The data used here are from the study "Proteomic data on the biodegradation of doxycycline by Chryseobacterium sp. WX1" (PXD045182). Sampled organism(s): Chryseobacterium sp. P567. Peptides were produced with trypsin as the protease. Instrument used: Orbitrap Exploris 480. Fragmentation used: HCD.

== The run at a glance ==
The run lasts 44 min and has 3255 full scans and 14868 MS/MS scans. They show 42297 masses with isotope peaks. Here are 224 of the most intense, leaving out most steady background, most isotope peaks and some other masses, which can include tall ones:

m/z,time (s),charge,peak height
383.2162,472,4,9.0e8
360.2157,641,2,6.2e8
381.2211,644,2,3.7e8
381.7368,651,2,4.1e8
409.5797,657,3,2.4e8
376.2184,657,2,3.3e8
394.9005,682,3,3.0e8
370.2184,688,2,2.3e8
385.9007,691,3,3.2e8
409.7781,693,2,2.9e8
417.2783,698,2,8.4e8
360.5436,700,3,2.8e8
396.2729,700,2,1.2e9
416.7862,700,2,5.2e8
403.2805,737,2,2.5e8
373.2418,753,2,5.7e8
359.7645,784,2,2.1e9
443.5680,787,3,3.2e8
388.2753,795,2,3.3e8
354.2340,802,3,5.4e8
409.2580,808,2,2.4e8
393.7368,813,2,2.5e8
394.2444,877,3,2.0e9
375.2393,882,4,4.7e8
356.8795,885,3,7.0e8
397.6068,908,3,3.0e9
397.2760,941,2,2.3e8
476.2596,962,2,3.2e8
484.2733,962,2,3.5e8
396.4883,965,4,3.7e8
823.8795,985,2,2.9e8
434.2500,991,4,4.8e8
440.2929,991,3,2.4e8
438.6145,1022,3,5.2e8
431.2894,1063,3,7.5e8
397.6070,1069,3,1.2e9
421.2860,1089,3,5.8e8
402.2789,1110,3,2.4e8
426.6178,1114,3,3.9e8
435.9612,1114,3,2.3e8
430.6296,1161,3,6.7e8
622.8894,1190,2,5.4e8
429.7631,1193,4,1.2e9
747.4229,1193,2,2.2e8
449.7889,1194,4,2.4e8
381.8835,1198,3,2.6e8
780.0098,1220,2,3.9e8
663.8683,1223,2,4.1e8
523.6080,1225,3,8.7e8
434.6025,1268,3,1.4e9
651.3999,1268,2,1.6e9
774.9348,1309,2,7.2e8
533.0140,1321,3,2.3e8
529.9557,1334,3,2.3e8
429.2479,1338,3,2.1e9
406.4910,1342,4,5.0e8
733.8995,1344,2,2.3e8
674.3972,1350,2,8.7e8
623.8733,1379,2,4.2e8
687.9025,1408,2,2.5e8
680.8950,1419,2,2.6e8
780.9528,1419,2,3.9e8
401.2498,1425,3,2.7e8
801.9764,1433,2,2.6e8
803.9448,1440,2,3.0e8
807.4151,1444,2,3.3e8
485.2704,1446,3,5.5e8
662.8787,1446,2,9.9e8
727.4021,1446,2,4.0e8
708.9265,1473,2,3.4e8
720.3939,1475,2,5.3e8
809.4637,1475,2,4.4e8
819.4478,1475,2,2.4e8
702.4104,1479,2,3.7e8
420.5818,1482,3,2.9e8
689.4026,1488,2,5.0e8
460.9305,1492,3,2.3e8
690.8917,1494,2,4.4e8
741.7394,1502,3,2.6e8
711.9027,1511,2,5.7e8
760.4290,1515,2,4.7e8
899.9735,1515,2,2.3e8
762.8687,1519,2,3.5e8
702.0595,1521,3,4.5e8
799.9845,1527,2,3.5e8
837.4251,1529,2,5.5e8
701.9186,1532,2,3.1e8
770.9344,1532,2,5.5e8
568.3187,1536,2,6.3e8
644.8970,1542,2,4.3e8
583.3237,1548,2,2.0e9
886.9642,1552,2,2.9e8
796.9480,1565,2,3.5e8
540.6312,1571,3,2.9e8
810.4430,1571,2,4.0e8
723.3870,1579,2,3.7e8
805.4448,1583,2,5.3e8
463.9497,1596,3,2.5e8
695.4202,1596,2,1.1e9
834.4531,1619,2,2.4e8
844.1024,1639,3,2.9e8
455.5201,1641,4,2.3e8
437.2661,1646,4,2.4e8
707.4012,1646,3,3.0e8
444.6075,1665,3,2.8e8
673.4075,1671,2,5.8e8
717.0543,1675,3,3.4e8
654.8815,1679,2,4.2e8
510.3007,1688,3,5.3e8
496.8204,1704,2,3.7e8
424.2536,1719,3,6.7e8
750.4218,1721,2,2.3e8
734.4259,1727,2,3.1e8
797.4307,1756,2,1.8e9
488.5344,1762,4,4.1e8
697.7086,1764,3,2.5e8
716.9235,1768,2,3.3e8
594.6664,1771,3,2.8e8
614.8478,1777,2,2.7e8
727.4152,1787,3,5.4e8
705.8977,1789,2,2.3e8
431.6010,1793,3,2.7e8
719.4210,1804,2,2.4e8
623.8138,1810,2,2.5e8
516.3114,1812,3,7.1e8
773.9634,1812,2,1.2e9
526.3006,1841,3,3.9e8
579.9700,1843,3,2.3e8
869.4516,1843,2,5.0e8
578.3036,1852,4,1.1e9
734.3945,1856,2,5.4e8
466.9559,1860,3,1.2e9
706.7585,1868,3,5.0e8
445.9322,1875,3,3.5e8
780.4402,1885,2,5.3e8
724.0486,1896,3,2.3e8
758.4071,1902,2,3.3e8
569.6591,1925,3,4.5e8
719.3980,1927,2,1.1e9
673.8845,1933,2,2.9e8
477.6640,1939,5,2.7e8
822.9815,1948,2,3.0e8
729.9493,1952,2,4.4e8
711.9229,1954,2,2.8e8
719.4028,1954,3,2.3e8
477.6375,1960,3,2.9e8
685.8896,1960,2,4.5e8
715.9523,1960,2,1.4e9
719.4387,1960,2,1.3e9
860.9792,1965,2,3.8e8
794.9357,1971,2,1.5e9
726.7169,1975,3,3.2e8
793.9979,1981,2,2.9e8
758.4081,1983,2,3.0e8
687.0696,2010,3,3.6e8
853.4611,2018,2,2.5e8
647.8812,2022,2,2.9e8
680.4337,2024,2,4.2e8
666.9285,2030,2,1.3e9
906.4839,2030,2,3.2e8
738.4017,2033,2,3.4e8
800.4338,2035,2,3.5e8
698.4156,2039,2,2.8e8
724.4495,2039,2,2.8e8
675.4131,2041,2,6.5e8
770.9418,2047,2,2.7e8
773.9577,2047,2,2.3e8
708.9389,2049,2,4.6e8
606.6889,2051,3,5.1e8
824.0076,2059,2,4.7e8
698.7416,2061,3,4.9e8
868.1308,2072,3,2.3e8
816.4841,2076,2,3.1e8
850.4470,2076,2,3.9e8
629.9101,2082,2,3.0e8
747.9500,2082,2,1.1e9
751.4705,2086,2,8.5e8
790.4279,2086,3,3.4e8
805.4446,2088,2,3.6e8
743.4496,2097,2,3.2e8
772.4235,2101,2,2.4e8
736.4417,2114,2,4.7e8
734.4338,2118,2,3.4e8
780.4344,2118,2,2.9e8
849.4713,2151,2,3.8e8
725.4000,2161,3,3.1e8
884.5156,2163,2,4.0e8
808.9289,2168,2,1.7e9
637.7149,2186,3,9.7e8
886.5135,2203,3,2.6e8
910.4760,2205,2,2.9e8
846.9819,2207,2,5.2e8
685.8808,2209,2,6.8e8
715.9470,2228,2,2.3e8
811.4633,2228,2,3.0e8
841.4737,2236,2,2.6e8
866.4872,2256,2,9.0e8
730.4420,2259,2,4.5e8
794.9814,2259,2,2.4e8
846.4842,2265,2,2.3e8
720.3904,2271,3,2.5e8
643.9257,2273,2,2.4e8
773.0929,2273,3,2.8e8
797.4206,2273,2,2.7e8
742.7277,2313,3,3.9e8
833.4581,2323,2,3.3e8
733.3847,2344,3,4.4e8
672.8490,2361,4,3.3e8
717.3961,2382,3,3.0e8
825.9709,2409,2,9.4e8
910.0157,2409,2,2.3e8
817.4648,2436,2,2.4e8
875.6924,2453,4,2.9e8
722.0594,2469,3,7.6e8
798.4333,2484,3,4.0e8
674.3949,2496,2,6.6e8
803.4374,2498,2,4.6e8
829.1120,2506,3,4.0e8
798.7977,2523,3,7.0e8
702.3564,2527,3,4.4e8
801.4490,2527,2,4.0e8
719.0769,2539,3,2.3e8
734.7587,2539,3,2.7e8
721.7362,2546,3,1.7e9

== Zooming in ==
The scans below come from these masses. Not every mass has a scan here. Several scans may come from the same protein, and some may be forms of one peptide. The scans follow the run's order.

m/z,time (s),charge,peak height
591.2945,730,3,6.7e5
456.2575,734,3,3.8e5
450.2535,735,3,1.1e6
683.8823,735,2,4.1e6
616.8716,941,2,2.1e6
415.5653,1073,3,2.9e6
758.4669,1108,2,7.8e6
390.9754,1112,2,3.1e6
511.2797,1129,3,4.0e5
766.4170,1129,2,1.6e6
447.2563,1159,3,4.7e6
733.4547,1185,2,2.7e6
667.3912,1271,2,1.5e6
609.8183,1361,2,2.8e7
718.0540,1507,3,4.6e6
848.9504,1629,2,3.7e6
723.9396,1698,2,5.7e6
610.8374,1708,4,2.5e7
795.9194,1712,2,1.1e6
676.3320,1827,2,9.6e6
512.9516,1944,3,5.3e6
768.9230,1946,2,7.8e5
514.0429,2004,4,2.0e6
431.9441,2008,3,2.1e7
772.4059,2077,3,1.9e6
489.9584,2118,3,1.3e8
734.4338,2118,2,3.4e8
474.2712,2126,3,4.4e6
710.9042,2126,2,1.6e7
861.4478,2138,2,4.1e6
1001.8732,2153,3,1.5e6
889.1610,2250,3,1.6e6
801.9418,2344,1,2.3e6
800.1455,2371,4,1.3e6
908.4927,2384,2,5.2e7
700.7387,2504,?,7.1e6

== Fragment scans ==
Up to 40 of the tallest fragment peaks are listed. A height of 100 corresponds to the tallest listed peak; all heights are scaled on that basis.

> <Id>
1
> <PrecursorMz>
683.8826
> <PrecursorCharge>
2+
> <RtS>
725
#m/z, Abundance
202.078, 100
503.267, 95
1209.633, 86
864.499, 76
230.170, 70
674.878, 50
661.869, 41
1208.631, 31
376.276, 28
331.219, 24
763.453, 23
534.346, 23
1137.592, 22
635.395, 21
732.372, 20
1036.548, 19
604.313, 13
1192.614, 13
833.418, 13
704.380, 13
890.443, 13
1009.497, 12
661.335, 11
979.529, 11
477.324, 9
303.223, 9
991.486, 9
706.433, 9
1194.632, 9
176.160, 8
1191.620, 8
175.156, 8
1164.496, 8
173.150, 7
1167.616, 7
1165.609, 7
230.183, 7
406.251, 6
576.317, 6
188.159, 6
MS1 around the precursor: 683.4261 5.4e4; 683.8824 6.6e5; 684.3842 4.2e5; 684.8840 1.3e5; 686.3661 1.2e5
Rank 1: (tmt)-TGDTGATGTK(tmt)
Probability: 0.99
Competing matches: none in contention
Source protein: M23ase beta-sheet core domain-containing protein (EU348_16550, A0A411DQR3, Chryseobacterium indologenes)
Fragment ions: {"whole tag": 230.170, "a1": 303.223, "b1": 331.219, "y1": 376.276, "y2": 477.324, "b3": 503.267, "y3": 534.346, "a4": 576.317, "b4": 604.313, "y4": 635.395, "b5": 661.335, "prec-H2O++": 674.878, "a6": 704.380, "y5": 706.433, "b6": 732.372, "y6": 763.453, "b7": 833.418, "y7": 864.499, "b8": 890.443, "y8": 979.529, "b9": 991.486, "y9": 1036.548}

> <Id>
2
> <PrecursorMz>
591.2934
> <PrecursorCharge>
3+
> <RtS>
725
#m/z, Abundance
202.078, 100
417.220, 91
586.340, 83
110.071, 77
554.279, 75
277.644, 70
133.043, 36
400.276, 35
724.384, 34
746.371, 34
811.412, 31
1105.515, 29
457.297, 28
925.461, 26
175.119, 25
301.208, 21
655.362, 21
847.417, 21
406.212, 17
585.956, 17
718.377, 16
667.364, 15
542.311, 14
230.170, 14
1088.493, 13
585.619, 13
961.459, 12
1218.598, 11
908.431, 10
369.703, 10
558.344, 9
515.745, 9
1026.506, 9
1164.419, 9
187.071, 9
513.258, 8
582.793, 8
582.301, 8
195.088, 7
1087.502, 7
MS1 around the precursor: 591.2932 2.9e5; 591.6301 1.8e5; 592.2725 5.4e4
Rank 1: (tmt)-AVGEC(cam)TNSGLHGANR
Probability: 0.99
Competing matches: none in contention
Source protein: L-aspartate oxidase (nadB, A0A411DR77, Chryseobacterium indologenes)
Fragment ions: {"immonium H": 110.071, "immonium C(cam)": 133.043, "y1": 175.119, "int. GE": 187.071, "int. HG": 195.088, "whole tag": 230.170, "y5++": 277.644, "b1": 301.208, "b2": 400.276, "y8++": 406.212, "y4": 417.220, "b3": 457.297, "y5": 554.279, "a4": 558.344, "prec-NH3+++": 585.619, "prec-NH3+++ isotope": 585.956, "b4": 586.340, "y6": 667.364, "a5": 718.377, "y7": 724.384, "b5": 746.371, "y8": 811.412, "b6": 847.417, "y9-NH3": 908.431, "y9": 925.461, "b7": 961.459, "y10": 1026.506, "b9-H2O": 1087.502, "b9-NH3": 1088.493, "b9": 1105.515, "b10": 1218.598}

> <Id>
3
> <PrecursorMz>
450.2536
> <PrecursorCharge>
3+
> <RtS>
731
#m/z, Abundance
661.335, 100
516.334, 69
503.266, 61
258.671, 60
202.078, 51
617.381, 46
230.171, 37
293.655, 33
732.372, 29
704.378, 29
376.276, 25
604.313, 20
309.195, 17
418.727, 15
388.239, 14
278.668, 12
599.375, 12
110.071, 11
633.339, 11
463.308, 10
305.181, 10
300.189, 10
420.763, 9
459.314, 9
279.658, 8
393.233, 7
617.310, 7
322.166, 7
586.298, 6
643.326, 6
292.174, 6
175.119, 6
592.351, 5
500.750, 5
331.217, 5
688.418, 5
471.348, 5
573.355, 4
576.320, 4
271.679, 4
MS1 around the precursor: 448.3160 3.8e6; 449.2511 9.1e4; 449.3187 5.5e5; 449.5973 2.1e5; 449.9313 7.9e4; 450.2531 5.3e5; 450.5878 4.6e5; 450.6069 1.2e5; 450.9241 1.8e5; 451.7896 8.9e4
Compared with scan 1, the neutral mass is about 18.01 Da lighter. Recurring here: scan 1's b1, b3, b4, b5, b6 and y1. Moved by the same mass: that scan's y2 to 459.314, y3 to 516.334, y4 to 617.381, y5 to 688.418.
Rank 1: (tmt)-TGDTGATGT(-h2o)K(tmt)
Probability: 0.90
Competing matches: none in contention
Source protein: M23ase beta-sheet core domain-containing protein (EU348_16550, A0A411DQR3, Chryseobacterium indologenes)
Fragment ions: {"whole tag": 230.171, "y3++": 258.671, "y4-H2O++": 300.189, "y4++": 309.195, "b1": 331.217, "y1": 376.276, "b2": 388.239, "y2": 459.314, "b3": 503.266, "y3": 516.334, "a4": 576.320, "b4-H2O": 586.298, "y4-H2O": 599.375, "b4": 604.313, "y4": 617.381, "a5": 633.339, "b5-H2O": 643.326, "b5": 661.335, "y5": 688.418, "a6": 704.378, "b6": 732.372}

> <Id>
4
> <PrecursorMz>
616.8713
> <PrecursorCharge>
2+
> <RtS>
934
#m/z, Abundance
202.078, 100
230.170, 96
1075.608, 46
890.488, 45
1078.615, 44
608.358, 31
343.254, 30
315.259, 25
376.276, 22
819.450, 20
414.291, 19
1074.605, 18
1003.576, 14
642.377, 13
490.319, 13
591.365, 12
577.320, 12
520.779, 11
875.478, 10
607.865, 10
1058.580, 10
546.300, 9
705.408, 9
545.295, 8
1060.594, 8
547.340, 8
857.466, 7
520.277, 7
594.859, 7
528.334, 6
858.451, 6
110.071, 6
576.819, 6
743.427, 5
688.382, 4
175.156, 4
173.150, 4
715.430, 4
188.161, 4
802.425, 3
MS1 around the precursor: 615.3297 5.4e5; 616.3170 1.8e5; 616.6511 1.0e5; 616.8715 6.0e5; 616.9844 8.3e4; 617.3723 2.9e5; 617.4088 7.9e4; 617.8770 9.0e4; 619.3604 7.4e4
Rank 1: (tmt)-IANNTNK(tmt)
Probability: 0.99
Competing matches: none in contention
Source protein: T9SS type A sorting domain-containing protein (EU348_12555, A0A411DNM8, Chryseobacterium indologenes)
Fragment ions: {"whole tag": 230.170, "a1": 315.259, "b1": 343.254, "y1": 376.276, "b2": 414.291, "y2": 490.319, "b3": 528.334, "y3": 591.365, "prec-H2O++": 607.865, "prec-NH3++": 608.358, "b4": 642.377, "y4-NH3": 688.382, "y4": 705.408, "a5": 715.430, "b5": 743.427, "y5-NH3": 802.425, "y5": 819.450, "b6": 857.466, "y6": 890.488}

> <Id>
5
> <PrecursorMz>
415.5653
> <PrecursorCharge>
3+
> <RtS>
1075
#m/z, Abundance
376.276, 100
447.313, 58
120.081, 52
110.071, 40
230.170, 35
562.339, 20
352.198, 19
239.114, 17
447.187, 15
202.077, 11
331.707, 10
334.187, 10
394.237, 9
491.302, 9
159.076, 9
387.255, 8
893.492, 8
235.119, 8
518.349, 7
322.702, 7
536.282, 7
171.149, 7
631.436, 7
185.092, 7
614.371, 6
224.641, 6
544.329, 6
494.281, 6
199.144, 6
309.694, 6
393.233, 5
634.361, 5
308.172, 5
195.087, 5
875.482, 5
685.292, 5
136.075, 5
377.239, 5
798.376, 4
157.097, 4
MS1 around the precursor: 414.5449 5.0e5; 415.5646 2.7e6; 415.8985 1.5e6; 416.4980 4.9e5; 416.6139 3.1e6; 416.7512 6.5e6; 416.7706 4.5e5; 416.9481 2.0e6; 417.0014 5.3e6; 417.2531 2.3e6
Rank 1: LTHPSFDAK(tmt)
Probability: 0.99
Competing matches: none in contention
Source protein: Pseudouridine synthase (EU348_10845, A0A411DU56, Chryseobacterium indologenes)
Fragment ions: {"immonium H": 110.071, "immonium F": 120.081, "int. PS-CO": 157.097, "int. PS": 185.092, "whole tag": 230.170, "int. HP": 235.119, "int. TH": 239.114, "b3-H2O": 334.187, "b3": 352.198, "y1": 376.276, "int. PSFD": 447.187, "y2": 447.313, "b5": 536.282, "y3-H2O": 544.329, "y3": 562.339, "b7": 798.376, "y6-H2O": 875.482, "y6": 893.492}

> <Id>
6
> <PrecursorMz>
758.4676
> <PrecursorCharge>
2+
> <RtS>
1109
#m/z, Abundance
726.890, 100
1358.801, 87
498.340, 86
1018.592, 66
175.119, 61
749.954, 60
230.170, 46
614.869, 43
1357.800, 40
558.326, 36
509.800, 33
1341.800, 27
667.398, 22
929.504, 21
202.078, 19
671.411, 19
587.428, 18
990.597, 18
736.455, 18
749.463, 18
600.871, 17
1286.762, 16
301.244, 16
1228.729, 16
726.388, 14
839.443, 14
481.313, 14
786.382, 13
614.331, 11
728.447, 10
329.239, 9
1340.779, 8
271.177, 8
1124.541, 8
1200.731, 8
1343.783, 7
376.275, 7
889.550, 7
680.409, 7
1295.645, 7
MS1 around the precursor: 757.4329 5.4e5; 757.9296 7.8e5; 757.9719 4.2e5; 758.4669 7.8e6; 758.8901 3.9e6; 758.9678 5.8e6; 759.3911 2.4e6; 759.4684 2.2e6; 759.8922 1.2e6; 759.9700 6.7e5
Rank 1: (tmt)-K(tmt)SNTEPIIR
Probability: 0.99
Competing matches: none in contention
Source protein: Phosphoglucosamine mutase (AOB46_14050, A0A0N0ZUZ3, Chryseobacterium indologenes)
Fragment ions: {"y1": 175.119, "whole tag": 230.170, "y2-NH3": 271.177, "y4-NH3": 481.313, "y4": 498.340, "b5++": 509.800, "b6++": 558.326, "b1": 587.428, "b7++": 614.869, "b8++": 671.411, "prec-H2O++": 749.463, "prec-NH3++": 749.954, "b4": 889.550, "y8": 929.504, "a5": 990.597, "b5": 1018.592, "a7": 1200.731, "b7": 1228.729}

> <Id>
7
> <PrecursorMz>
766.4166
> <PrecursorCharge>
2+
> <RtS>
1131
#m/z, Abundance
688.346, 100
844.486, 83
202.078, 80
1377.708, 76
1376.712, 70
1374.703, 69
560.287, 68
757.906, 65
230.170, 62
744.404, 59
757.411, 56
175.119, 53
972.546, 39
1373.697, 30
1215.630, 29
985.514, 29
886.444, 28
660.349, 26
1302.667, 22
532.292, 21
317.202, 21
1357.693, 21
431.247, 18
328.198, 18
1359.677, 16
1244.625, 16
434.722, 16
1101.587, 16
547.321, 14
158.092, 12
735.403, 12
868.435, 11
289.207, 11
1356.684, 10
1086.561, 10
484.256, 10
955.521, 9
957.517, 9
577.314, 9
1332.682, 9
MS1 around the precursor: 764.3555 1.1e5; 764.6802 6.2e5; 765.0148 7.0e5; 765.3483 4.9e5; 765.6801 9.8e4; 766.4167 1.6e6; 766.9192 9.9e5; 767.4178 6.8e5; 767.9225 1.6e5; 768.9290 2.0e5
Rank 1: (tmt)-SNEQPTVTTGLR
Probability: 0.99
Competing matches: none in contention
Source protein: Dipeptidase (EU348_02590, A0A411DI90, Chryseobacterium indologenes)
Fragment ions: {"y1-NH3": 158.092, "y1": 175.119, "whole tag": 230.170, "a1": 289.207, "b1": 317.202, "y3-NH3": 328.198, "b2": 431.247, "a3": 532.292, "y5": 547.321, "b3": 560.287, "a4": 660.349, "b4": 688.346, "prec-H2O++": 757.411, "prec-NH3++": 757.906, "y8": 844.486, "b6-H2O": 868.435, "b6": 886.444, "y9-NH3": 955.521, "a7": 957.517, "y9": 972.546, "b7": 985.514, "b8": 1086.561, "y10": 1101.587, "y11": 1215.630, "b10": 1244.625}

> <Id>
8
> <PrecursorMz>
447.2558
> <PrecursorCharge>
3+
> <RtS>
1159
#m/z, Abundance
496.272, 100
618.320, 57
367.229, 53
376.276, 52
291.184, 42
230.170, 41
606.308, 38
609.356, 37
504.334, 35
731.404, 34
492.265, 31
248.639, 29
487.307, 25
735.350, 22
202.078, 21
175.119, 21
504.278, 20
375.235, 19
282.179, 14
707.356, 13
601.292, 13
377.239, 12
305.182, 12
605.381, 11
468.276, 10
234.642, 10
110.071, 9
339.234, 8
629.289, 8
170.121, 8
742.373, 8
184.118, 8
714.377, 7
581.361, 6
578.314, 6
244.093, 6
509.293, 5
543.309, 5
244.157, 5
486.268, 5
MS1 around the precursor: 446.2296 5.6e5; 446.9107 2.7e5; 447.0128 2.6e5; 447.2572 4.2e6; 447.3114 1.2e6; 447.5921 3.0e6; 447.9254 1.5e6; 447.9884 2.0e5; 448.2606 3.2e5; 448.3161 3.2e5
Rank 1: (tmt)-HEILNESIR
Probability: 0.99
Competing matches: none in contention
Source protein: Alpha/beta fold hydrolase (EU348_16885, A0A411DQW9, Chryseobacterium indologenes)
Fragment ions: {"immonium H": 110.071, "y1": 175.119, "b1++": 184.118, "whole tag": 230.170, "int. NE": 244.093, "b2++": 248.639, "b3++": 305.182, "a1": 339.234, "b1": 367.229, "y3": 375.235, "a2": 468.276, "y4-H2O": 486.268, "b2": 496.272, "y4": 504.278, "a3": 581.361, "y5-NH3": 601.292, "b3": 609.356, "y5": 618.320, "y6-NH3": 714.377, "y6": 731.404}

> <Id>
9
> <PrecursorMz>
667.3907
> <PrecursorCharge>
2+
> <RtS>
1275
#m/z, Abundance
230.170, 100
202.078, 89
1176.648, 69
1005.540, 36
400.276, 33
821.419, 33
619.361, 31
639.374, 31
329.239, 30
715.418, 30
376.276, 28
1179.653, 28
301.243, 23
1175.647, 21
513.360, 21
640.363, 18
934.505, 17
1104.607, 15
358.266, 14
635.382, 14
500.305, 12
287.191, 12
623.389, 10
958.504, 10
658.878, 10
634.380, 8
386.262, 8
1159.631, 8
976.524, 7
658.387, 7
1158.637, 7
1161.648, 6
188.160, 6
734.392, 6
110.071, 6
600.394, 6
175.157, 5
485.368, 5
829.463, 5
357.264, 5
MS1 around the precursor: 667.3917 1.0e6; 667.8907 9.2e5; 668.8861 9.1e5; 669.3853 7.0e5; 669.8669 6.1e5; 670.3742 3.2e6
Rank 1: (tmt)-VAISDNEK(tmt)
Probability: 0.99
Competing matches: none in contention
Source protein: tRNA (Adenosine(37)-N6)-threonylcarbamoyltransferase complex dimerization subunit type 1 TsaB (tsaB, A0A411DS37, Chryseobacterium indologenes)
Fragment ions: {"whole tag": 230.170, "a1": 301.243, "b1": 329.239, "y1-H2O": 358.266, "y1": 376.276, "b2": 400.276, "a3": 485.368, "b3": 513.360, "b4": 600.394, "y3": 619.361, "prec-H2O++": 658.387, "prec-NH3++": 658.878, "b5": 715.418, "y4": 734.392, "y5": 821.419, "b6": 829.463, "y6": 934.505, "b7": 958.504, "y7": 1005.540}

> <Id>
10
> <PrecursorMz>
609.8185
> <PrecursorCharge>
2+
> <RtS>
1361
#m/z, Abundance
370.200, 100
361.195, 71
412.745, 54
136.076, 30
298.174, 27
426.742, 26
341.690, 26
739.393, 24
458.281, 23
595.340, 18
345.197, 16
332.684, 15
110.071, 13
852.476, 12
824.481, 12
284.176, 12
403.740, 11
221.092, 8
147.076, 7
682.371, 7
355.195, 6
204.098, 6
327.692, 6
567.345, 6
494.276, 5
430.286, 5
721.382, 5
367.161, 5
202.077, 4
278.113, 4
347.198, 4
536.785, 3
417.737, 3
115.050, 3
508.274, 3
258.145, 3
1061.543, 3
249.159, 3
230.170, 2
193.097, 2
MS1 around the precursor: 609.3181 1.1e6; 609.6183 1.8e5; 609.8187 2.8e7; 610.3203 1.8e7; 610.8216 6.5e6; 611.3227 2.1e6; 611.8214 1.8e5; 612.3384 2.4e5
Rank 1: (tmt)-DLHSGLYGGA
Probability: 0.99
Competing matches: none in contention
Source protein: Dipeptidase (EU348_02590, A0A411DI90, Chryseobacterium indologenes)
Fragment ions: {"immonium H": 110.071, "int. GG": 115.050, "immonium Y": 136.076, "y2": 147.076, "int. YG-CO": 193.097, "y3": 204.098, "int. YG": 221.092, "whole tag": 230.170, "int. SGL": 258.145, "int. YGG": 278.113, "b1": 345.197, "b5-H2O++": 361.195, "y4": 367.161, "b5++": 370.200, "b6-H2O++": 417.737, "b6++": 426.742, "a2": 430.286, "b2": 458.281, "b7++": 508.274, "b8++": 536.785, "a3": 567.345, "b3": 595.340, "b4": 682.371, "b5-H2O": 721.382, "b5": 739.393, "a6": 824.481, "b6": 852.476}

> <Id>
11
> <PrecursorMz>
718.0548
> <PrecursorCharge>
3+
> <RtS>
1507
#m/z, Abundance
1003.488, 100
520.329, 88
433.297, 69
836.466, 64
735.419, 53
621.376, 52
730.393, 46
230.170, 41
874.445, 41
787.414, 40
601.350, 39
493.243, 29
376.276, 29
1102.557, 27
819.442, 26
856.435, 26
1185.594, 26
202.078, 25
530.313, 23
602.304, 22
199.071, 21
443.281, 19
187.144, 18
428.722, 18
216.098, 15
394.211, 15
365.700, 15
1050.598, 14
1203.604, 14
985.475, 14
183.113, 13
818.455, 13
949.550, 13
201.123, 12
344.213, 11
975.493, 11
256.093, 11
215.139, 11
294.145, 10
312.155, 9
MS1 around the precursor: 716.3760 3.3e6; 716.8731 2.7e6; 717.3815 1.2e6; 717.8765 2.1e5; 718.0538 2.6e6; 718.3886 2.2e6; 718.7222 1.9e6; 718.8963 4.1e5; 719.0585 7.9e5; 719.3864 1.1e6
Rank 1: (tmt)-NVSAEGSEVTLTNTSGK(tmt)
Probability: 0.99
Competing matches: none in contention
Source protein: T9SS type A sorting domain-containing protein (EU348_12555, A0A411DNM8, Chryseobacterium indologenes)
Fragment ions: {"int. VT-H2O": 183.113, "int. TL-CO": 187.144, "int. VT": 201.123, "int. TL": 215.139, "int. TN": 216.098, "whole tag": 230.170, "b1": 344.213, "y1": 376.276, "y2": 433.297, "b2": 443.281, "y3": 520.329, "b3": 530.313, "b4": 601.350, "y4": 621.376, "b5": 730.393, "y5": 735.419, "b6": 787.414, "y6-H2O": 818.455, "y6-NH3": 819.442, "y6": 836.466, "b7-H2O": 856.435, "b7": 874.445, "y7": 949.550, "a8": 975.493, "b8-H2O": 985.475, "b8": 1003.488, "y8": 1050.598, "b9": 1102.557, "b10-H2O": 1185.594, "b10": 1203.604}

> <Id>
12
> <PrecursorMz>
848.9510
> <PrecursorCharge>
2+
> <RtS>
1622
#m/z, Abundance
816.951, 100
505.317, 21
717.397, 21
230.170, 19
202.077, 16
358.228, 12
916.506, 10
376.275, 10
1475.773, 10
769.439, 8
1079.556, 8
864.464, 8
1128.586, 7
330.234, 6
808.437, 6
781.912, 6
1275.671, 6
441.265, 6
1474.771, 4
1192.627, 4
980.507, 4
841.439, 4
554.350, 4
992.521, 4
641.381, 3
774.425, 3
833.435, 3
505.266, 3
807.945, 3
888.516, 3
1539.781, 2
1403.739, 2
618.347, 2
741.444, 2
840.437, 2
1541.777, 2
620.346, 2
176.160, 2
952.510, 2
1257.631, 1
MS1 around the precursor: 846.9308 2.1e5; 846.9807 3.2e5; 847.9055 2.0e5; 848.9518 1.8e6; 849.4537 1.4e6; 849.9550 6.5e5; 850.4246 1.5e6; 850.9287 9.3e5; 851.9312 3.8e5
Rank 1: (tmt)-QM(ox)LSQFPDEK(tmt)
Probability: 0.99
Competing matches: none in contention
Source protein: Peptidylprolyl isomerase (EU348_16520, A0A411DQT4, Chryseobacterium indologenes)
Fragment ions: {"whole tag": 230.170, "a1": 330.234, "b1": 358.228, "y1": 376.275, "b2-CH4SO": 441.265, "b2": 505.266, "y2": 505.317, "b3-CH4SO": 554.350, "b3": 618.347, "y3": 620.346, "b4-CH4SO": 641.381, "y4": 717.397, "b5-CH4SO": 769.439, "prec-CH4SO++": 816.951, "b5": 833.435, "prec-NH3++": 840.437, "y5": 864.464, "b6-CH4SO": 916.506, "a6": 952.510, "b6": 980.507, "y6": 992.521, "y7": 1079.556, "b8-CH4SO": 1128.586, "b9-CH4SO": 1257.631, "y9-CH4SO": 1275.671}

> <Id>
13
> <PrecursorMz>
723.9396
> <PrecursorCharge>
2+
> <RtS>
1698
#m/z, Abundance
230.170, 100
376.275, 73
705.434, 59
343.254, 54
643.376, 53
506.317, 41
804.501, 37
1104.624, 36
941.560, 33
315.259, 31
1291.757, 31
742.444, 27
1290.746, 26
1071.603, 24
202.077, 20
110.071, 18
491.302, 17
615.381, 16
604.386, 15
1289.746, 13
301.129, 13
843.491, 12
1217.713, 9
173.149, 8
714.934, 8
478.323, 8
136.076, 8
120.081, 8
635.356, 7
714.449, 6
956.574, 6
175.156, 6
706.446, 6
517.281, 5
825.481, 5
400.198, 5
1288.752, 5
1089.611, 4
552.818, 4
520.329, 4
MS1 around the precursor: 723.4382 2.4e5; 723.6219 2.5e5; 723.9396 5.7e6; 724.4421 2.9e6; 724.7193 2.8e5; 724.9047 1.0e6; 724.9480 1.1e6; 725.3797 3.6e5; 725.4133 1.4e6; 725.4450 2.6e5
Rank 1: (tmt)-IYHVTLDK(tmt)
Probability: 0.99
Competing matches: none in contention
Source protein: Pseudouridine synthase (EU348_10845, A0A411DU56, Chryseobacterium indologenes)
Fragment ions: {"immonium H": 110.071, "immonium Y": 136.076, "whole tag": 230.170, "int. YH": 301.129, "a1": 315.259, "b1": 343.254, "y1": 376.275, "int. YHV": 400.198, "a2": 478.323, "y2": 491.302, "b2": 506.317, "y7++": 552.818, "y3": 604.386, "a3": 615.381, "b3": 643.376, "y4": 705.434, "a4": 714.449, "prec-H2O++": 714.934, "b4": 742.444, "y5": 804.501, "b5-H2O": 825.481, "b5": 843.491, "y6": 941.560, "b6": 956.574, "b7": 1071.603, "y7": 1104.624}

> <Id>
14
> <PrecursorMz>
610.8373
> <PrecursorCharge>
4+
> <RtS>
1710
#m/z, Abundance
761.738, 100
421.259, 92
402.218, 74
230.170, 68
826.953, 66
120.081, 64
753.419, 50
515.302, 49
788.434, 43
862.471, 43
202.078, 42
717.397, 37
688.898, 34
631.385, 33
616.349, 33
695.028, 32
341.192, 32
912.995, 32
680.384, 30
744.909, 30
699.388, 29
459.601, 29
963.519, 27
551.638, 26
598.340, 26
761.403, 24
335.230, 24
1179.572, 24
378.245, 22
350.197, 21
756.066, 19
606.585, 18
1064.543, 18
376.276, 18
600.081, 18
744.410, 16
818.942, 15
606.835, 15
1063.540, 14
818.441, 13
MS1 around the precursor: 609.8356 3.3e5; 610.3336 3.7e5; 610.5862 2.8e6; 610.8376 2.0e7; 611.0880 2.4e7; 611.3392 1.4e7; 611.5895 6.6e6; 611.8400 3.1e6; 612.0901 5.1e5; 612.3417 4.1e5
Rank 1: (tmt)-GDITTAFEDEENK(tmt)RK(tmt)
Probability: 0.99
Competing matches: none in contention
Source protein: Peptidylprolyl isomerase (EU348_16520, A0A411DQT4, Chryseobacterium indologenes)
Fragment ions: {"immonium F": 120.081, "whole tag": 230.170, "y4+++": 335.230, "y1": 376.276, "y5+++": 378.245, "b2": 402.218, "y6+++": 421.259, "y7+++": 459.601, "b3": 515.302, "y9+++": 551.638, "b4-H2O": 598.340, "prec-NH3++++": 606.585, "prec-NH3++++ isotope": 606.835, "b4": 616.349, "y6++": 631.385, "y7++": 688.898, "b5-H2O": 699.388, "b5": 717.397, "y8-H2O++": 744.410, "y8-NH3++": 744.909, "y8++": 753.419, "b6": 788.434, "y9-NH3++": 818.441, "y9-NH3++ isotope": 818.942, "y9++": 826.953, "y10++": 862.471, "y11++": 912.995, "y12++": 963.519, "b8": 1064.543, "b9": 1179.572}

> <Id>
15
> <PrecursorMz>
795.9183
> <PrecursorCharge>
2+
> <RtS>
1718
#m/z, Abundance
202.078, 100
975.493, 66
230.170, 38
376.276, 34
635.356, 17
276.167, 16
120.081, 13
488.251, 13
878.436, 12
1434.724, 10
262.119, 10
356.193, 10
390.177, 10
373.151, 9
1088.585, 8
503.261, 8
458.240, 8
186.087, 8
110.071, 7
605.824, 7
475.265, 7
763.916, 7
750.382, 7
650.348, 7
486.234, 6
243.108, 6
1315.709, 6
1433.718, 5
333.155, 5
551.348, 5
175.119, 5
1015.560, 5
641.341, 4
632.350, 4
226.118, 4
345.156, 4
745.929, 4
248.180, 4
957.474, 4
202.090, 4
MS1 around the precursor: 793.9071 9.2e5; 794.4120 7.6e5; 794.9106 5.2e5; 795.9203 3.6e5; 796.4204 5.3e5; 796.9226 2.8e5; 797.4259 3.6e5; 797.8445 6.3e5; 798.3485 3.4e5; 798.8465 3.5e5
Rank 1: FNAGIIPGADGSDK(tmt)
Probability: 0.99
Competing matches: none in contention
Source protein: Peptidylprolyl isomerase (EU348_16520, A0A411DQT4, Chryseobacterium indologenes)
Fragment ions: {"immonium F": 120.081, "int. NA": 186.087, "int. PGA": 226.118, "whole tag": 230.170, "int. NAG": 243.108, "b2": 262.119, "b3": 333.155, "int. NAGI": 356.193, "b4-NH3": 373.151, "y1": 376.276, "b4": 390.177, "a5": 475.265, "b5-NH3": 486.234, "y8++": 488.251, "b5": 503.261, "y4": 635.356, "y5": 750.382, "y7": 878.436, "y8-H2O": 957.474, "y8": 975.493, "y9": 1088.585}

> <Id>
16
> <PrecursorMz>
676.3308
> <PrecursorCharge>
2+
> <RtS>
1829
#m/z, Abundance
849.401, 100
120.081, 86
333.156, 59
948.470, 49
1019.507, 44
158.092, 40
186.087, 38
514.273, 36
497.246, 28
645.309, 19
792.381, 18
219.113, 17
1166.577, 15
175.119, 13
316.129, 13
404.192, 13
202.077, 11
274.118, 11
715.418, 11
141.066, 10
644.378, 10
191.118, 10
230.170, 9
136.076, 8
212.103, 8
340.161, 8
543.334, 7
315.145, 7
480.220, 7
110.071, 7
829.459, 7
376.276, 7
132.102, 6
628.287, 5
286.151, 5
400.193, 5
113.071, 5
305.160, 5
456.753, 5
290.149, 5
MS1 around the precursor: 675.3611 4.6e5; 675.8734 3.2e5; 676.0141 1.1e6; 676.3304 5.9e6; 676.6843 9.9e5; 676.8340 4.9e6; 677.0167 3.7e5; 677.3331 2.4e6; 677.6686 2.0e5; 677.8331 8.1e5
Rank 1: NAFAVGFMPNQR
Probability: 0.99
Competing matches: none in contention
Source protein: N-acetylmuramoyl-L-alanine amidase (EU348_12515, A0A411DU74, Chryseobacterium indologenes)
Fragment ions: {"immonium F": 120.081, "a2": 158.092, "y1": 175.119, "b2": 186.087, "int. AF-CO": 191.118, "int. PN": 212.103, "int. AF": 219.113, "y2-NH3": 286.151, "int. AFA": 290.149, "a3": 305.160, "b3-H2O": 315.145, "b3-NH3": 316.129, "b3": 333.156, "int. PNQ": 340.161, "y3-NH3": 400.193, "b4": 404.192, "y4-NH3": 497.246, "y4": 514.273, "y5-NH3": 628.287, "y5": 645.309, "y6": 792.381, "y7": 849.401, "y8": 948.470, "y9": 1019.507, "y10": 1166.577}

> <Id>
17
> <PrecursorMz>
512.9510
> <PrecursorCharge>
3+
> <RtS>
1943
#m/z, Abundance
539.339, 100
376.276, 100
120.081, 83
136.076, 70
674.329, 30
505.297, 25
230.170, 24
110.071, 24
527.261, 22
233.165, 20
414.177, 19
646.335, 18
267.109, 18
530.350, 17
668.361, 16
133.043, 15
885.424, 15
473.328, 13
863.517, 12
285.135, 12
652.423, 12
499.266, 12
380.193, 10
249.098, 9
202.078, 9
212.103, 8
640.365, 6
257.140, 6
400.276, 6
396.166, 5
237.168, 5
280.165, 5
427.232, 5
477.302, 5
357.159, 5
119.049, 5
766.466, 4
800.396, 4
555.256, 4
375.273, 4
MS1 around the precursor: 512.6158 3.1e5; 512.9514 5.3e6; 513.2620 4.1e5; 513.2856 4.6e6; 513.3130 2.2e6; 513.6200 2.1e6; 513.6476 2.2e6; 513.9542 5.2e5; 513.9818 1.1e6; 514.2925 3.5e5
Rank 1: FLEHFPNIYK(tmt)
Probability: 0.99
Competing matches: none in contention
Source protein: L-aspartate oxidase (nadB, A0A411DR77, Chryseobacterium indologenes)
Fragment ions: {"immonium H": 110.071, "immonium F": 120.081, "immonium Y": 136.076, "int. PN": 212.103, "whole tag": 230.170, "a2": 233.165, "int. EH-H2O": 249.098, "int. HF-CO": 257.140, "int. EH": 267.109, "int. HF": 285.135, "y1": 376.276, "int. LEH": 380.193, "int. EHF-H2O": 396.166, "int. EHF": 414.177, "a4": 499.266, "b4": 527.261, "y2": 539.339, "a5": 646.335, "y3": 652.423, "b5": 674.329, "y4": 766.466, "y5": 863.517, "b7": 885.424}

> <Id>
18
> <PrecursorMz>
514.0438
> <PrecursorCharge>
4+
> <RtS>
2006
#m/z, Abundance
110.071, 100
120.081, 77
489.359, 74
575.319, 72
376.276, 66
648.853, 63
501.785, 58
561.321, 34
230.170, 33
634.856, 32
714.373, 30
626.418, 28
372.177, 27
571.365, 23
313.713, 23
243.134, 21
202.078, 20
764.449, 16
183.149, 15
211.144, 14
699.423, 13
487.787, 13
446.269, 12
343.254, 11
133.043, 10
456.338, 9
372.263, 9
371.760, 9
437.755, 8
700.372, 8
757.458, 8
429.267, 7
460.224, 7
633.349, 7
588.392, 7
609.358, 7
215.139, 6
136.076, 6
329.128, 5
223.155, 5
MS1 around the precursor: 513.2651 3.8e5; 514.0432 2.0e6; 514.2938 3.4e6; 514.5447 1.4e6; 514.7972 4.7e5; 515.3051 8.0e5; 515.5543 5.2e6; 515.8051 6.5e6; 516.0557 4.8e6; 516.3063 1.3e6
Rank 1: (tmt)-DDK(tmt)GQFFMHLK(tmt)
Probability: 0.99
Competing matches: none in contention
Source protein: Dipeptidase (EU348_02590, A0A411DI90, Chryseobacterium indologenes)
Fragment ions: {"immonium H": 110.071, "immonium F": 120.081, "whole tag": 230.170, "y3++": 313.713, "y1": 376.276, "b4++": 437.755, "b2": 460.224, "y2": 489.359, "b5++": 501.785, "b6++": 575.319, "y3": 626.418, "b7++": 648.853, "b8++": 714.373, "y4": 757.458}

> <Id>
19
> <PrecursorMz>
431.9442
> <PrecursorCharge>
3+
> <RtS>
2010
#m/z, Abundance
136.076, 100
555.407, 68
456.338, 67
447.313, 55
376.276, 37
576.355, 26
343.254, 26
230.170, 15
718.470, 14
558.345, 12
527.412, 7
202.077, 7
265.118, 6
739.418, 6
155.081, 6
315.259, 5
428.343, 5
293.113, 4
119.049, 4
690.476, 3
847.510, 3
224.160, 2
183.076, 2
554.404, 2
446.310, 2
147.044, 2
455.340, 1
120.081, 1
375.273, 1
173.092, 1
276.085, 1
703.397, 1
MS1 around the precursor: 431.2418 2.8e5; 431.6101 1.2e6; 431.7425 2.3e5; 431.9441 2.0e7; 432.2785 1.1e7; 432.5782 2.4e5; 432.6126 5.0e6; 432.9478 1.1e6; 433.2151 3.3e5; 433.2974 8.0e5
Rank 1: (tmt)-LLVYEAK(tmt)
Probability: 0.98
Competing matches: none in contention
Source protein: Peptidylprolyl isomerase (EU348_16520, A0A411DQT4, Chryseobacterium indologenes)
Fragment ions: {"immonium Y": 136.076, "y2++": 224.160, "whole tag": 230.170, "int. YE-CO": 265.118, "int. YE": 293.113, "a1": 315.259, "b1": 343.254, "y1": 376.276, "a2": 428.343, "y2": 447.313, "b2": 456.338, "a3": 527.412, "b3": 555.407, "y3-H2O": 558.345, "y3": 576.355, "a4": 690.476, "b4": 718.470, "y4": 739.418, "b5": 847.510}

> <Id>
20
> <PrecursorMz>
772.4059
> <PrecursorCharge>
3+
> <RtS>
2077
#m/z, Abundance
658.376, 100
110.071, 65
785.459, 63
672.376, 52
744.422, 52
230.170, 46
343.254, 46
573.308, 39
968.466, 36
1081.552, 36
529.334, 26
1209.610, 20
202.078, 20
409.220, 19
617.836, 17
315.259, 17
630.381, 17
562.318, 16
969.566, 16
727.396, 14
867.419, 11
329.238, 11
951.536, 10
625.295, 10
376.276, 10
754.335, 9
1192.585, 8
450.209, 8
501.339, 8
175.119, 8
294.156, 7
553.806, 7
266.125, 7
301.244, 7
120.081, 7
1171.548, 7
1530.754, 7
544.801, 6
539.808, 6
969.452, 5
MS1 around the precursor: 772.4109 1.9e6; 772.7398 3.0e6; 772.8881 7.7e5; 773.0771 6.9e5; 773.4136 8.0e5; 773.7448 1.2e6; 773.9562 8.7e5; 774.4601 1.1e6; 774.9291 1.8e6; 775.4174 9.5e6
Rank 1: (tmt)-VEDVIPSHQITLETDFSR
Probability: 0.99
Competing matches: none in contention
Source protein: Peptidylprolyl isomerase (EU348_16520, A0A411DQT4, Chryseobacterium indologenes)
Fragment ions: {"immonium H": 110.071, "immonium F": 120.081, "y1": 175.119, "whole tag": 230.170, "int. HQ": 266.125, "a1": 301.244, "b1": 329.238, "y3": 409.220, "int. PSHQ": 450.209, "b8-H2O++": 544.801, "b8++": 553.806, "b3": 573.308, "b9++": 617.836, "y5": 625.295, "b4": 672.376, "y6": 754.335, "b5": 785.459, "y7": 867.419, "b7-H2O": 951.536, "y8": 968.466, "y9": 1081.552, "y10-NH3": 1192.585, "y10": 1209.610, "y13": 1530.754}

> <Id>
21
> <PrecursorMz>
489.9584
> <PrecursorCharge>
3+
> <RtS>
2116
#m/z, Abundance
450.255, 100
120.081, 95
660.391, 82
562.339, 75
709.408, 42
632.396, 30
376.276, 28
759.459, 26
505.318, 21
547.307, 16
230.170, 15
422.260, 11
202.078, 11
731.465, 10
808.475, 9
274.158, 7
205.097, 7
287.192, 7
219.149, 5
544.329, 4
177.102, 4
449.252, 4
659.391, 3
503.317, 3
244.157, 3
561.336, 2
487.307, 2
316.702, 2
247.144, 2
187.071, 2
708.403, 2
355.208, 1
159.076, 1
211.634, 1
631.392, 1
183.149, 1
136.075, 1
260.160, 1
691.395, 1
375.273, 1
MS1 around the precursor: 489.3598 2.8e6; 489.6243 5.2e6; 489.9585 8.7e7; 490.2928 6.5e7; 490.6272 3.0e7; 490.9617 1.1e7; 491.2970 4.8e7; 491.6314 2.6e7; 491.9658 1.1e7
Rank 1: (tmt)-GYPIVFGEK(tmt)
Probability: 0.99
Competing matches: none in contention
Source protein: Dipeptidase (EU348_02590, A0A411DI90, Chryseobacterium indologenes)
Fragment ions: {"immonium F": 120.081, "immonium Y": 136.075, "int. GE-CO": 159.076, "int. FG-CO": 177.102, "int. GE": 187.071, "int. FG": 205.097, "int. VF-CO": 219.149, "whole tag": 230.170, "y2-H2O++": 244.157, "int. VF": 247.144, "b1": 287.192, "y4++": 355.208, "y1": 376.276, "a2": 422.260, "b2": 450.255, "y2-H2O": 487.307, "y2": 505.318, "y3-H2O": 544.329, "b3": 547.307, "y3": 562.339, "a4": 632.396, "b4": 660.391, "y4-H2O": 691.395, "y4": 709.408, "a5": 731.465, "b5": 759.459, "y5": 808.475}

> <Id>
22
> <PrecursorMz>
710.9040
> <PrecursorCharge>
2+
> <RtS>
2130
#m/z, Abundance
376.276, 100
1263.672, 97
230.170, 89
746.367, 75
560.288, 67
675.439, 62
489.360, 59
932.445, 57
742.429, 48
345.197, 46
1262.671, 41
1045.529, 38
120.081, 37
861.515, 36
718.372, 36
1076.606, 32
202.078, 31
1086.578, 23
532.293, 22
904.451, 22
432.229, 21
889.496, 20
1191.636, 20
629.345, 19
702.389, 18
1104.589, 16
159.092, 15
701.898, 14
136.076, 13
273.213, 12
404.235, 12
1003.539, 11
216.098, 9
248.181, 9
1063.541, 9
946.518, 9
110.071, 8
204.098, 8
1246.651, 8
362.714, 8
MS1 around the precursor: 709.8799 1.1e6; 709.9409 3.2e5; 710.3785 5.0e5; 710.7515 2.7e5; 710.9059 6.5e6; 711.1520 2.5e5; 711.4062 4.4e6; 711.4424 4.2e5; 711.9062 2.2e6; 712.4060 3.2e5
Rank 1: (tmt)-DSQWWIK(tmt)
Probability: 0.99
Competing matches: none in contention
Source protein: DUF3078 domain-containing protein (EU348_18315, A0A411DRN0, Chryseobacterium indologenes)
Fragment ions: {"immonium W": 159.092, "int. SQ": 216.098, "whole tag": 230.170, "b1": 345.197, "y1": 376.276, "a2": 404.235, "b2": 432.229, "y2": 489.360, "a3": 532.293, "b3": 560.288, "y3": 675.439, "prec-H2O++": 701.898, "prec-NH3++": 702.389, "a4": 718.372, "b4": 746.367, "y4": 861.515, "a5": 904.451, "b5": 932.445, "b6": 1045.529, "y6": 1076.606}

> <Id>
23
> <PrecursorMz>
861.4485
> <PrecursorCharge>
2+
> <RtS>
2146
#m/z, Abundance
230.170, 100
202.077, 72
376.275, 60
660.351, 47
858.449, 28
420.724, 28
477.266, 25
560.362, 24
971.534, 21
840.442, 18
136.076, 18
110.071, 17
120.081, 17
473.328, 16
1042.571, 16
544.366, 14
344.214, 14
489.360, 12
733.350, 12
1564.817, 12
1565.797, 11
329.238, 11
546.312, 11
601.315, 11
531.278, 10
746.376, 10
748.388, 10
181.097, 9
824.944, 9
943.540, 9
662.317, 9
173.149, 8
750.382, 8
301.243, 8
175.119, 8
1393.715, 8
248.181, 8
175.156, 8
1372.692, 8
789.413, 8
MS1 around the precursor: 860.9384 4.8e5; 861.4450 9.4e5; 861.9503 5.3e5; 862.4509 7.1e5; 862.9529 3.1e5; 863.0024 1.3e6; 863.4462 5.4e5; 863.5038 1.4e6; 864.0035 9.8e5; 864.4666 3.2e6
Rank 1: (tmt)-NTTNPTIATGDGIAF
Probability: 0.99
Competing matches: none in contention
Source protein: L-aspartate oxidase (nadB, A0A411DR77, Chryseobacterium indologenes)
Fragment ions: {"immonium F": 120.081, "whole tag": 230.170, "b1": 344.214, "b3": 546.312, "b4": 660.351, "y7-H2O": 662.317, "y8-H2O": 733.350, "b6-H2O": 840.442, "b6": 858.449, "a7": 943.540, "b7": 971.534, "b8": 1042.571, "b12": 1372.692}

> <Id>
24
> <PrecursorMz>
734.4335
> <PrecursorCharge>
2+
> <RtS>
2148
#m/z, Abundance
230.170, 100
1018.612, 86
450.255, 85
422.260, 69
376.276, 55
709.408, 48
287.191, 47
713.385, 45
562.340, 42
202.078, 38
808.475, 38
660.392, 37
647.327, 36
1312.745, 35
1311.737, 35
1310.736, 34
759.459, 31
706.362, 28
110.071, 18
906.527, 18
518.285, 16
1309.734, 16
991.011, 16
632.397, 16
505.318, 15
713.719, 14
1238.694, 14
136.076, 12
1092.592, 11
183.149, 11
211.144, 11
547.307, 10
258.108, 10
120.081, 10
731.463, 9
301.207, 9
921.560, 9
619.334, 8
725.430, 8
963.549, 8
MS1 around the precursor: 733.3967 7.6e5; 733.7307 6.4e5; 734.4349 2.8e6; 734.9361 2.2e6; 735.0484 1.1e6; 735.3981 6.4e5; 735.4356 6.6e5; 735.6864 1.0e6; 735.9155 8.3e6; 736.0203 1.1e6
The same neutral mass as scan 21, in a different charge state. The peaks in common include scan 21's b3, b4, b5, y1, y2, y3, y4 and y5.
Rank 1: (tmt)-GYPIVFGEK(tmt)
Probability: 0.99
Competing matches: none in contention
Source protein: Dipeptidase (EU348_02590, A0A411DI90, Chryseobacterium indologenes)
Fragment ions: {"immonium F": 120.081, "immonium Y": 136.076, "int. PI-CO": 183.149, "int. PI": 211.144, "whole tag": 230.170, "b1": 287.191, "y1": 376.276, "a2": 422.260, "b2": 450.255, "y2": 505.318, "b3": 547.307, "y3": 562.340, "a4": 632.397, "b4": 660.392, "y4": 709.408, "prec-H2O++": 725.430, "a5": 731.463, "b5": 759.459, "y5": 808.475, "b6": 906.527, "y6": 921.560, "b7": 963.549, "y7": 1018.612, "b8": 1092.592}

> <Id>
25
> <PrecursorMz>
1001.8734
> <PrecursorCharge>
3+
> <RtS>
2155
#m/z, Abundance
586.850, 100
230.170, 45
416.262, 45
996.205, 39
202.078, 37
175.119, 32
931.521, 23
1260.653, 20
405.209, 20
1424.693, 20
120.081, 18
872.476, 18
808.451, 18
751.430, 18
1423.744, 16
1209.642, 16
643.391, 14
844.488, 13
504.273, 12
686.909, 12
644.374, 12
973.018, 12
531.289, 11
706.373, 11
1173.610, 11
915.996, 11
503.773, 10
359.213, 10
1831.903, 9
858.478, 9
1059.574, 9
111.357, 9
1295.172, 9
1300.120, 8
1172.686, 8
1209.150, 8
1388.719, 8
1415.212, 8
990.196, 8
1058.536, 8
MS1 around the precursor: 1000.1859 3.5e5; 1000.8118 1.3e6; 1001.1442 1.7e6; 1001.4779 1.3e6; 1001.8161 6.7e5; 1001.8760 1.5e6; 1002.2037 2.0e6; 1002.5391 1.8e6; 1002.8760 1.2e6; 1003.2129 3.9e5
Rank 1: unknown

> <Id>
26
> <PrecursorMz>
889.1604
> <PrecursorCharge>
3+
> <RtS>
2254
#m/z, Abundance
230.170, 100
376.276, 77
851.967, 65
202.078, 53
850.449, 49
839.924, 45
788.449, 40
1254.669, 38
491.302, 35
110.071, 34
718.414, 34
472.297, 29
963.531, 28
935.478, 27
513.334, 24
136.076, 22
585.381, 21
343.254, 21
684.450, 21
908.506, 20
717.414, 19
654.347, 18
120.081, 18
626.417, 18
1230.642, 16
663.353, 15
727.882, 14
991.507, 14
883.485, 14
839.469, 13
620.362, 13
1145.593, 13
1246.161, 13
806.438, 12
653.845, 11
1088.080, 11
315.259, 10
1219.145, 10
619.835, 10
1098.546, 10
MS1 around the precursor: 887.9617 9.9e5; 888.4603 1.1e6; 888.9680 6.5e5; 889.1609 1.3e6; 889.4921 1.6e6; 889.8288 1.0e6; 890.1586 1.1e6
Rank 1: (tmt)-LELVSNTEDK(tmt)DLPFDDK(tmt)
Probability: 0.99
Competing matches: none in contention
Source protein: Uncharacterized protein (EU348_05815, A0A411DK34, Chryseobacterium indologenes)
Fragment ions: {"immonium F": 120.081, "whole tag": 230.170, "a1": 315.259, "b1": 343.254, "y1": 376.276, "b2": 472.297, "y2": 491.302, "b3": 585.381, "b4": 684.450, "y8++": 718.414, "y5": 850.449, "b11++": 851.967, "prec-NH3+++": 883.485, "b12++": 908.506, "y6": 963.531, "y13++": 991.507, "b15++": 1088.080, "b16++": 1145.593, "b9": 1230.642}

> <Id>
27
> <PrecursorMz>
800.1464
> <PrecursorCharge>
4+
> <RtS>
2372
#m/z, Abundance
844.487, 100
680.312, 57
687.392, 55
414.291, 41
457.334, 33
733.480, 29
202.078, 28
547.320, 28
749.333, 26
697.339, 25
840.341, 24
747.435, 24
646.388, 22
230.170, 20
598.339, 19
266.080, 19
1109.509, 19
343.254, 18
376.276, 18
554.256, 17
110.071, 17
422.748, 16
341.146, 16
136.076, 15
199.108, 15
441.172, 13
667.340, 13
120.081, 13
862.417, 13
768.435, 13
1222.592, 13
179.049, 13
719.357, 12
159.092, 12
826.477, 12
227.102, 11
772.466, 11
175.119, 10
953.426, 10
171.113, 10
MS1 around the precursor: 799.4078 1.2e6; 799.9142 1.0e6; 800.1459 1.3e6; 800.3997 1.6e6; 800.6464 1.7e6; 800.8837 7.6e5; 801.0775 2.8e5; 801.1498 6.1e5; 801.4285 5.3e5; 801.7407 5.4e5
Rank 1: (tmt)-LAC(triox)DC(cam)ILISDTHIYSNEQPTVTTGLR
Probability: 0.40
Competing matches: something unlisted (prob. 0.60)
Source protein: Dipeptidase (EU348_02590, A0A411DI90, Chryseobacterium indologenes), if the peptide is right
Fragment ions: {"immonium H": 110.071, "immonium Y": 136.076, "int. GL": 171.113, "y1": 175.119, "int. PT": 199.108, "whole tag": 230.170, "b1": 343.254, "b2": 414.291, "y8++": 422.748, "int. SDTH": 441.172, "y5": 547.320, "y6": 646.388, "b4": 680.312, "y7": 747.435, "y8-H2O": 826.477, "b5": 840.341, "y8": 844.487, "b6": 953.426}

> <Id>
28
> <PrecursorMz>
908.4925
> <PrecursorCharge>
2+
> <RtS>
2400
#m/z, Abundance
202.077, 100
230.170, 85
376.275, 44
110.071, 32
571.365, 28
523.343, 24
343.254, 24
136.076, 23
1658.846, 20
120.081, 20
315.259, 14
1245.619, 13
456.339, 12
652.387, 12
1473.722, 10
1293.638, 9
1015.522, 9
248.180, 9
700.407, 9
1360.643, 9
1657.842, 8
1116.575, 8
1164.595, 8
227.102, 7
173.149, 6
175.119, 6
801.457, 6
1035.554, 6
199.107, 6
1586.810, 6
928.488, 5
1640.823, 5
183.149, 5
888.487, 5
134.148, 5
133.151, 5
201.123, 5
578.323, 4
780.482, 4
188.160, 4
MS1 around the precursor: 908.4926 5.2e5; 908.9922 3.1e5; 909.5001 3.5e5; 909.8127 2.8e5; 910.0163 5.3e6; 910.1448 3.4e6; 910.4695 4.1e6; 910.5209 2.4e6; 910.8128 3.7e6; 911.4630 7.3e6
Rank 1: (tmt)-ILDETSFEEFK(tmt)
Probability: 0.99
Competing matches: none in contention
Source protein: tRNA (Adenosine(37)-N6)-threonylcarbamoyltransferase complex dimerization subunit type 1 TsaB (tsaB, A0A411DS37, Chryseobacterium indologenes)
Fragment ions: {"immonium F": 120.081, "whole tag": 230.170, "a1": 315.259, "b1": 343.254, "y1": 376.275, "b2": 456.339, "y2": 523.343, "b3": 571.365, "y3": 652.387, "b4": 700.407, "b5": 801.457, "b6": 888.487, "y5": 928.488, "y6": 1015.522, "b7": 1035.554, "y7": 1116.575, "b8": 1164.595, "y8": 1245.619, "b9": 1293.638, "y9": 1360.643, "y10": 1473.722}

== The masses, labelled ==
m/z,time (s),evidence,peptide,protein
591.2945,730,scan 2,(tmt)-AVGEC(cam)TNSGLHGANR,nadB
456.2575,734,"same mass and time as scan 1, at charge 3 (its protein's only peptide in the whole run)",(tmt)-TGDTGATGTK(tmt),M23ase beta-sheet core domain-containing protein (A0A411DQR3) (rests on one peptide)
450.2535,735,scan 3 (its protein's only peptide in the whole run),(tmt)-TGDTGATGT(-h2o)K(tmt),M23ase beta-sheet core domain-containing protein (A0A411DQR3) (rests on one peptide)
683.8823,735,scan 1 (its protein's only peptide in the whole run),(tmt)-TGDTGATGTK(tmt),M23ase beta-sheet core domain-containing protein (A0A411DQR3) (rests on one peptide)
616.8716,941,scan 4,(tmt)-IANNTNK(tmt),T9SS type A sorting domain-containing protein (A0A411DNM8)
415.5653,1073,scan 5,LTHPSFDAK(tmt),Pseudouridine synthase (A0A411DU56)
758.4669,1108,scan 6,(tmt)-K(tmt)SNTEPIIR,Phosphoglucosamine mutase (A0A0N0ZUZ3)
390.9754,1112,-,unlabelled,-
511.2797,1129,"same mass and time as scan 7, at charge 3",(tmt)-SNEQPTVTTGLR,Dipeptidase (A0A411DI90)
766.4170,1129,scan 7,(tmt)-SNEQPTVTTGLR,Dipeptidase (A0A411DI90)
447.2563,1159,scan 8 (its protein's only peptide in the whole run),(tmt)-HEILNESIR,Alpha/beta fold hydrolase (A0A411DQW9) (rests on one peptide)
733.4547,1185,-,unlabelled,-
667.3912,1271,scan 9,(tmt)-VAISDNEK(tmt),tsaB
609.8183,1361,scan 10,(tmt)-DLHSGLYGGA,Dipeptidase (A0A411DI90)
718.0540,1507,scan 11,(tmt)-NVSAEGSEVTLTNTSGK(tmt),T9SS type A sorting domain-containing protein (A0A411DNM8)
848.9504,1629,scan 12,(tmt)-QM(ox)LSQFPDEK(tmt),Peptidylprolyl isomerase (A0A411DQT4)
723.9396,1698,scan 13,(tmt)-IYHVTLDK(tmt),Pseudouridine synthase (A0A411DU56)
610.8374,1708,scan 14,(tmt)-GDITTAFEDEENK(tmt)RK(tmt),Peptidylprolyl isomerase (A0A411DQT4)
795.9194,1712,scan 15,FNAGIIPGADGSDK(tmt),Peptidylprolyl isomerase (A0A411DQT4)
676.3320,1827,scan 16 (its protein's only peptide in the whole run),NAFAVGFMPNQR,N-acetylmuramoyl-L-alanine amidase (A0A411DU74) (rests on one peptide)
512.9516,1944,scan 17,FLEHFPNIYK(tmt),nadB
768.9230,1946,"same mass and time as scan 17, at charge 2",FLEHFPNIYK(tmt),nadB
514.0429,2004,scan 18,(tmt)-DDK(tmt)GQFFMHLK(tmt),Dipeptidase (A0A411DI90)
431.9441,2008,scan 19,(tmt)-LLVYEAK(tmt),Peptidylprolyl isomerase (A0A411DQT4)
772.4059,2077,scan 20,(tmt)-VEDVIPSHQITLETDFSR,Peptidylprolyl isomerase (A0A411DQT4)
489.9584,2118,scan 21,(tmt)-GYPIVFGEK(tmt),Dipeptidase (A0A411DI90)
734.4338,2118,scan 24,(tmt)-GYPIVFGEK(tmt),Dipeptidase (A0A411DI90)
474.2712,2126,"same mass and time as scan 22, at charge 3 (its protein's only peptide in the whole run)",(tmt)-DSQWWIK(tmt),DUF3078 domain-containing protein (A0A411DRN0) (rests on one peptide)
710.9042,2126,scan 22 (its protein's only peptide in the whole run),(tmt)-DSQWWIK(tmt),DUF3078 domain-containing protein (A0A411DRN0) (rests on one peptide)
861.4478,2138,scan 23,(tmt)-NTTNPTIATGDGIAF,nadB
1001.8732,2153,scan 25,unlabelled,-
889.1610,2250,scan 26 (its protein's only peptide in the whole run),(tmt)-LELVSNTEDK(tmt)DLPFDDK(tmt),Uncharacterized protein (A0A411DK34) (rests on one peptide)
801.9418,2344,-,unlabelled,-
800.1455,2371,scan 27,(tmt)-LAC(triox)DC(cam)ILISDTHIYSNEQPTVTTGLR (only a guess),"Dipeptidase (A0A411DI90), if the peptide is right"
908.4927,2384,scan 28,(tmt)-ILDETSFEEFK(tmt),tsaB
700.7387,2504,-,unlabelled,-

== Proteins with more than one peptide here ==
- Scans 2, 17 and 23: 3 peptides of L-aspartate oxidase (nadB, A0A411DR77, Chryseobacterium indologenes). These scans cover residues 211-225, 320-329 and 371-385 of its 523 residues.
- Scans 4 and 11: 2 peptides of T9SS type A sorting domain-containing protein (EU348_12555, A0A411DNM8, Chryseobacterium indologenes). These scans cover residues 91-97 and 206-222 of its 262 residues.
- Scans 5 and 13: 2 peptides of Pseudouridine synthase (EU348_10845, A0A411DU56, Chryseobacterium indologenes). These scans cover residues 192-200 and 202-209 of its 304 residues.
- Scans 7, 10, 18, 21 and 24: 4 peptides of Dipeptidase (EU348_02590, A0A411DI90, Chryseobacterium indologenes). These scans cover residues 64-72, 125-135, 190-201 and 216-225 of its 459 residues. Scan 27 may belong here too.
- Scans 9 and 28: 2 peptides of tRNA (Adenosine(37)-N6)-threonylcarbamoyltransferase complex dimerization subunit type 1 TsaB (tsaB, A0A411DS37, Chryseobacterium indologenes). These scans cover residues 15-22 and 143-153 of its 226 residues.
- Scans 12, 14, 15, 19 and 20: 5 peptides of Peptidylprolyl isomerase (EU348_16520, A0A411DQT4, Chryseobacterium indologenes). These scans cover residues 79-85, 107-116, 335-348, 368-382 and 389-406 of its 455 residues.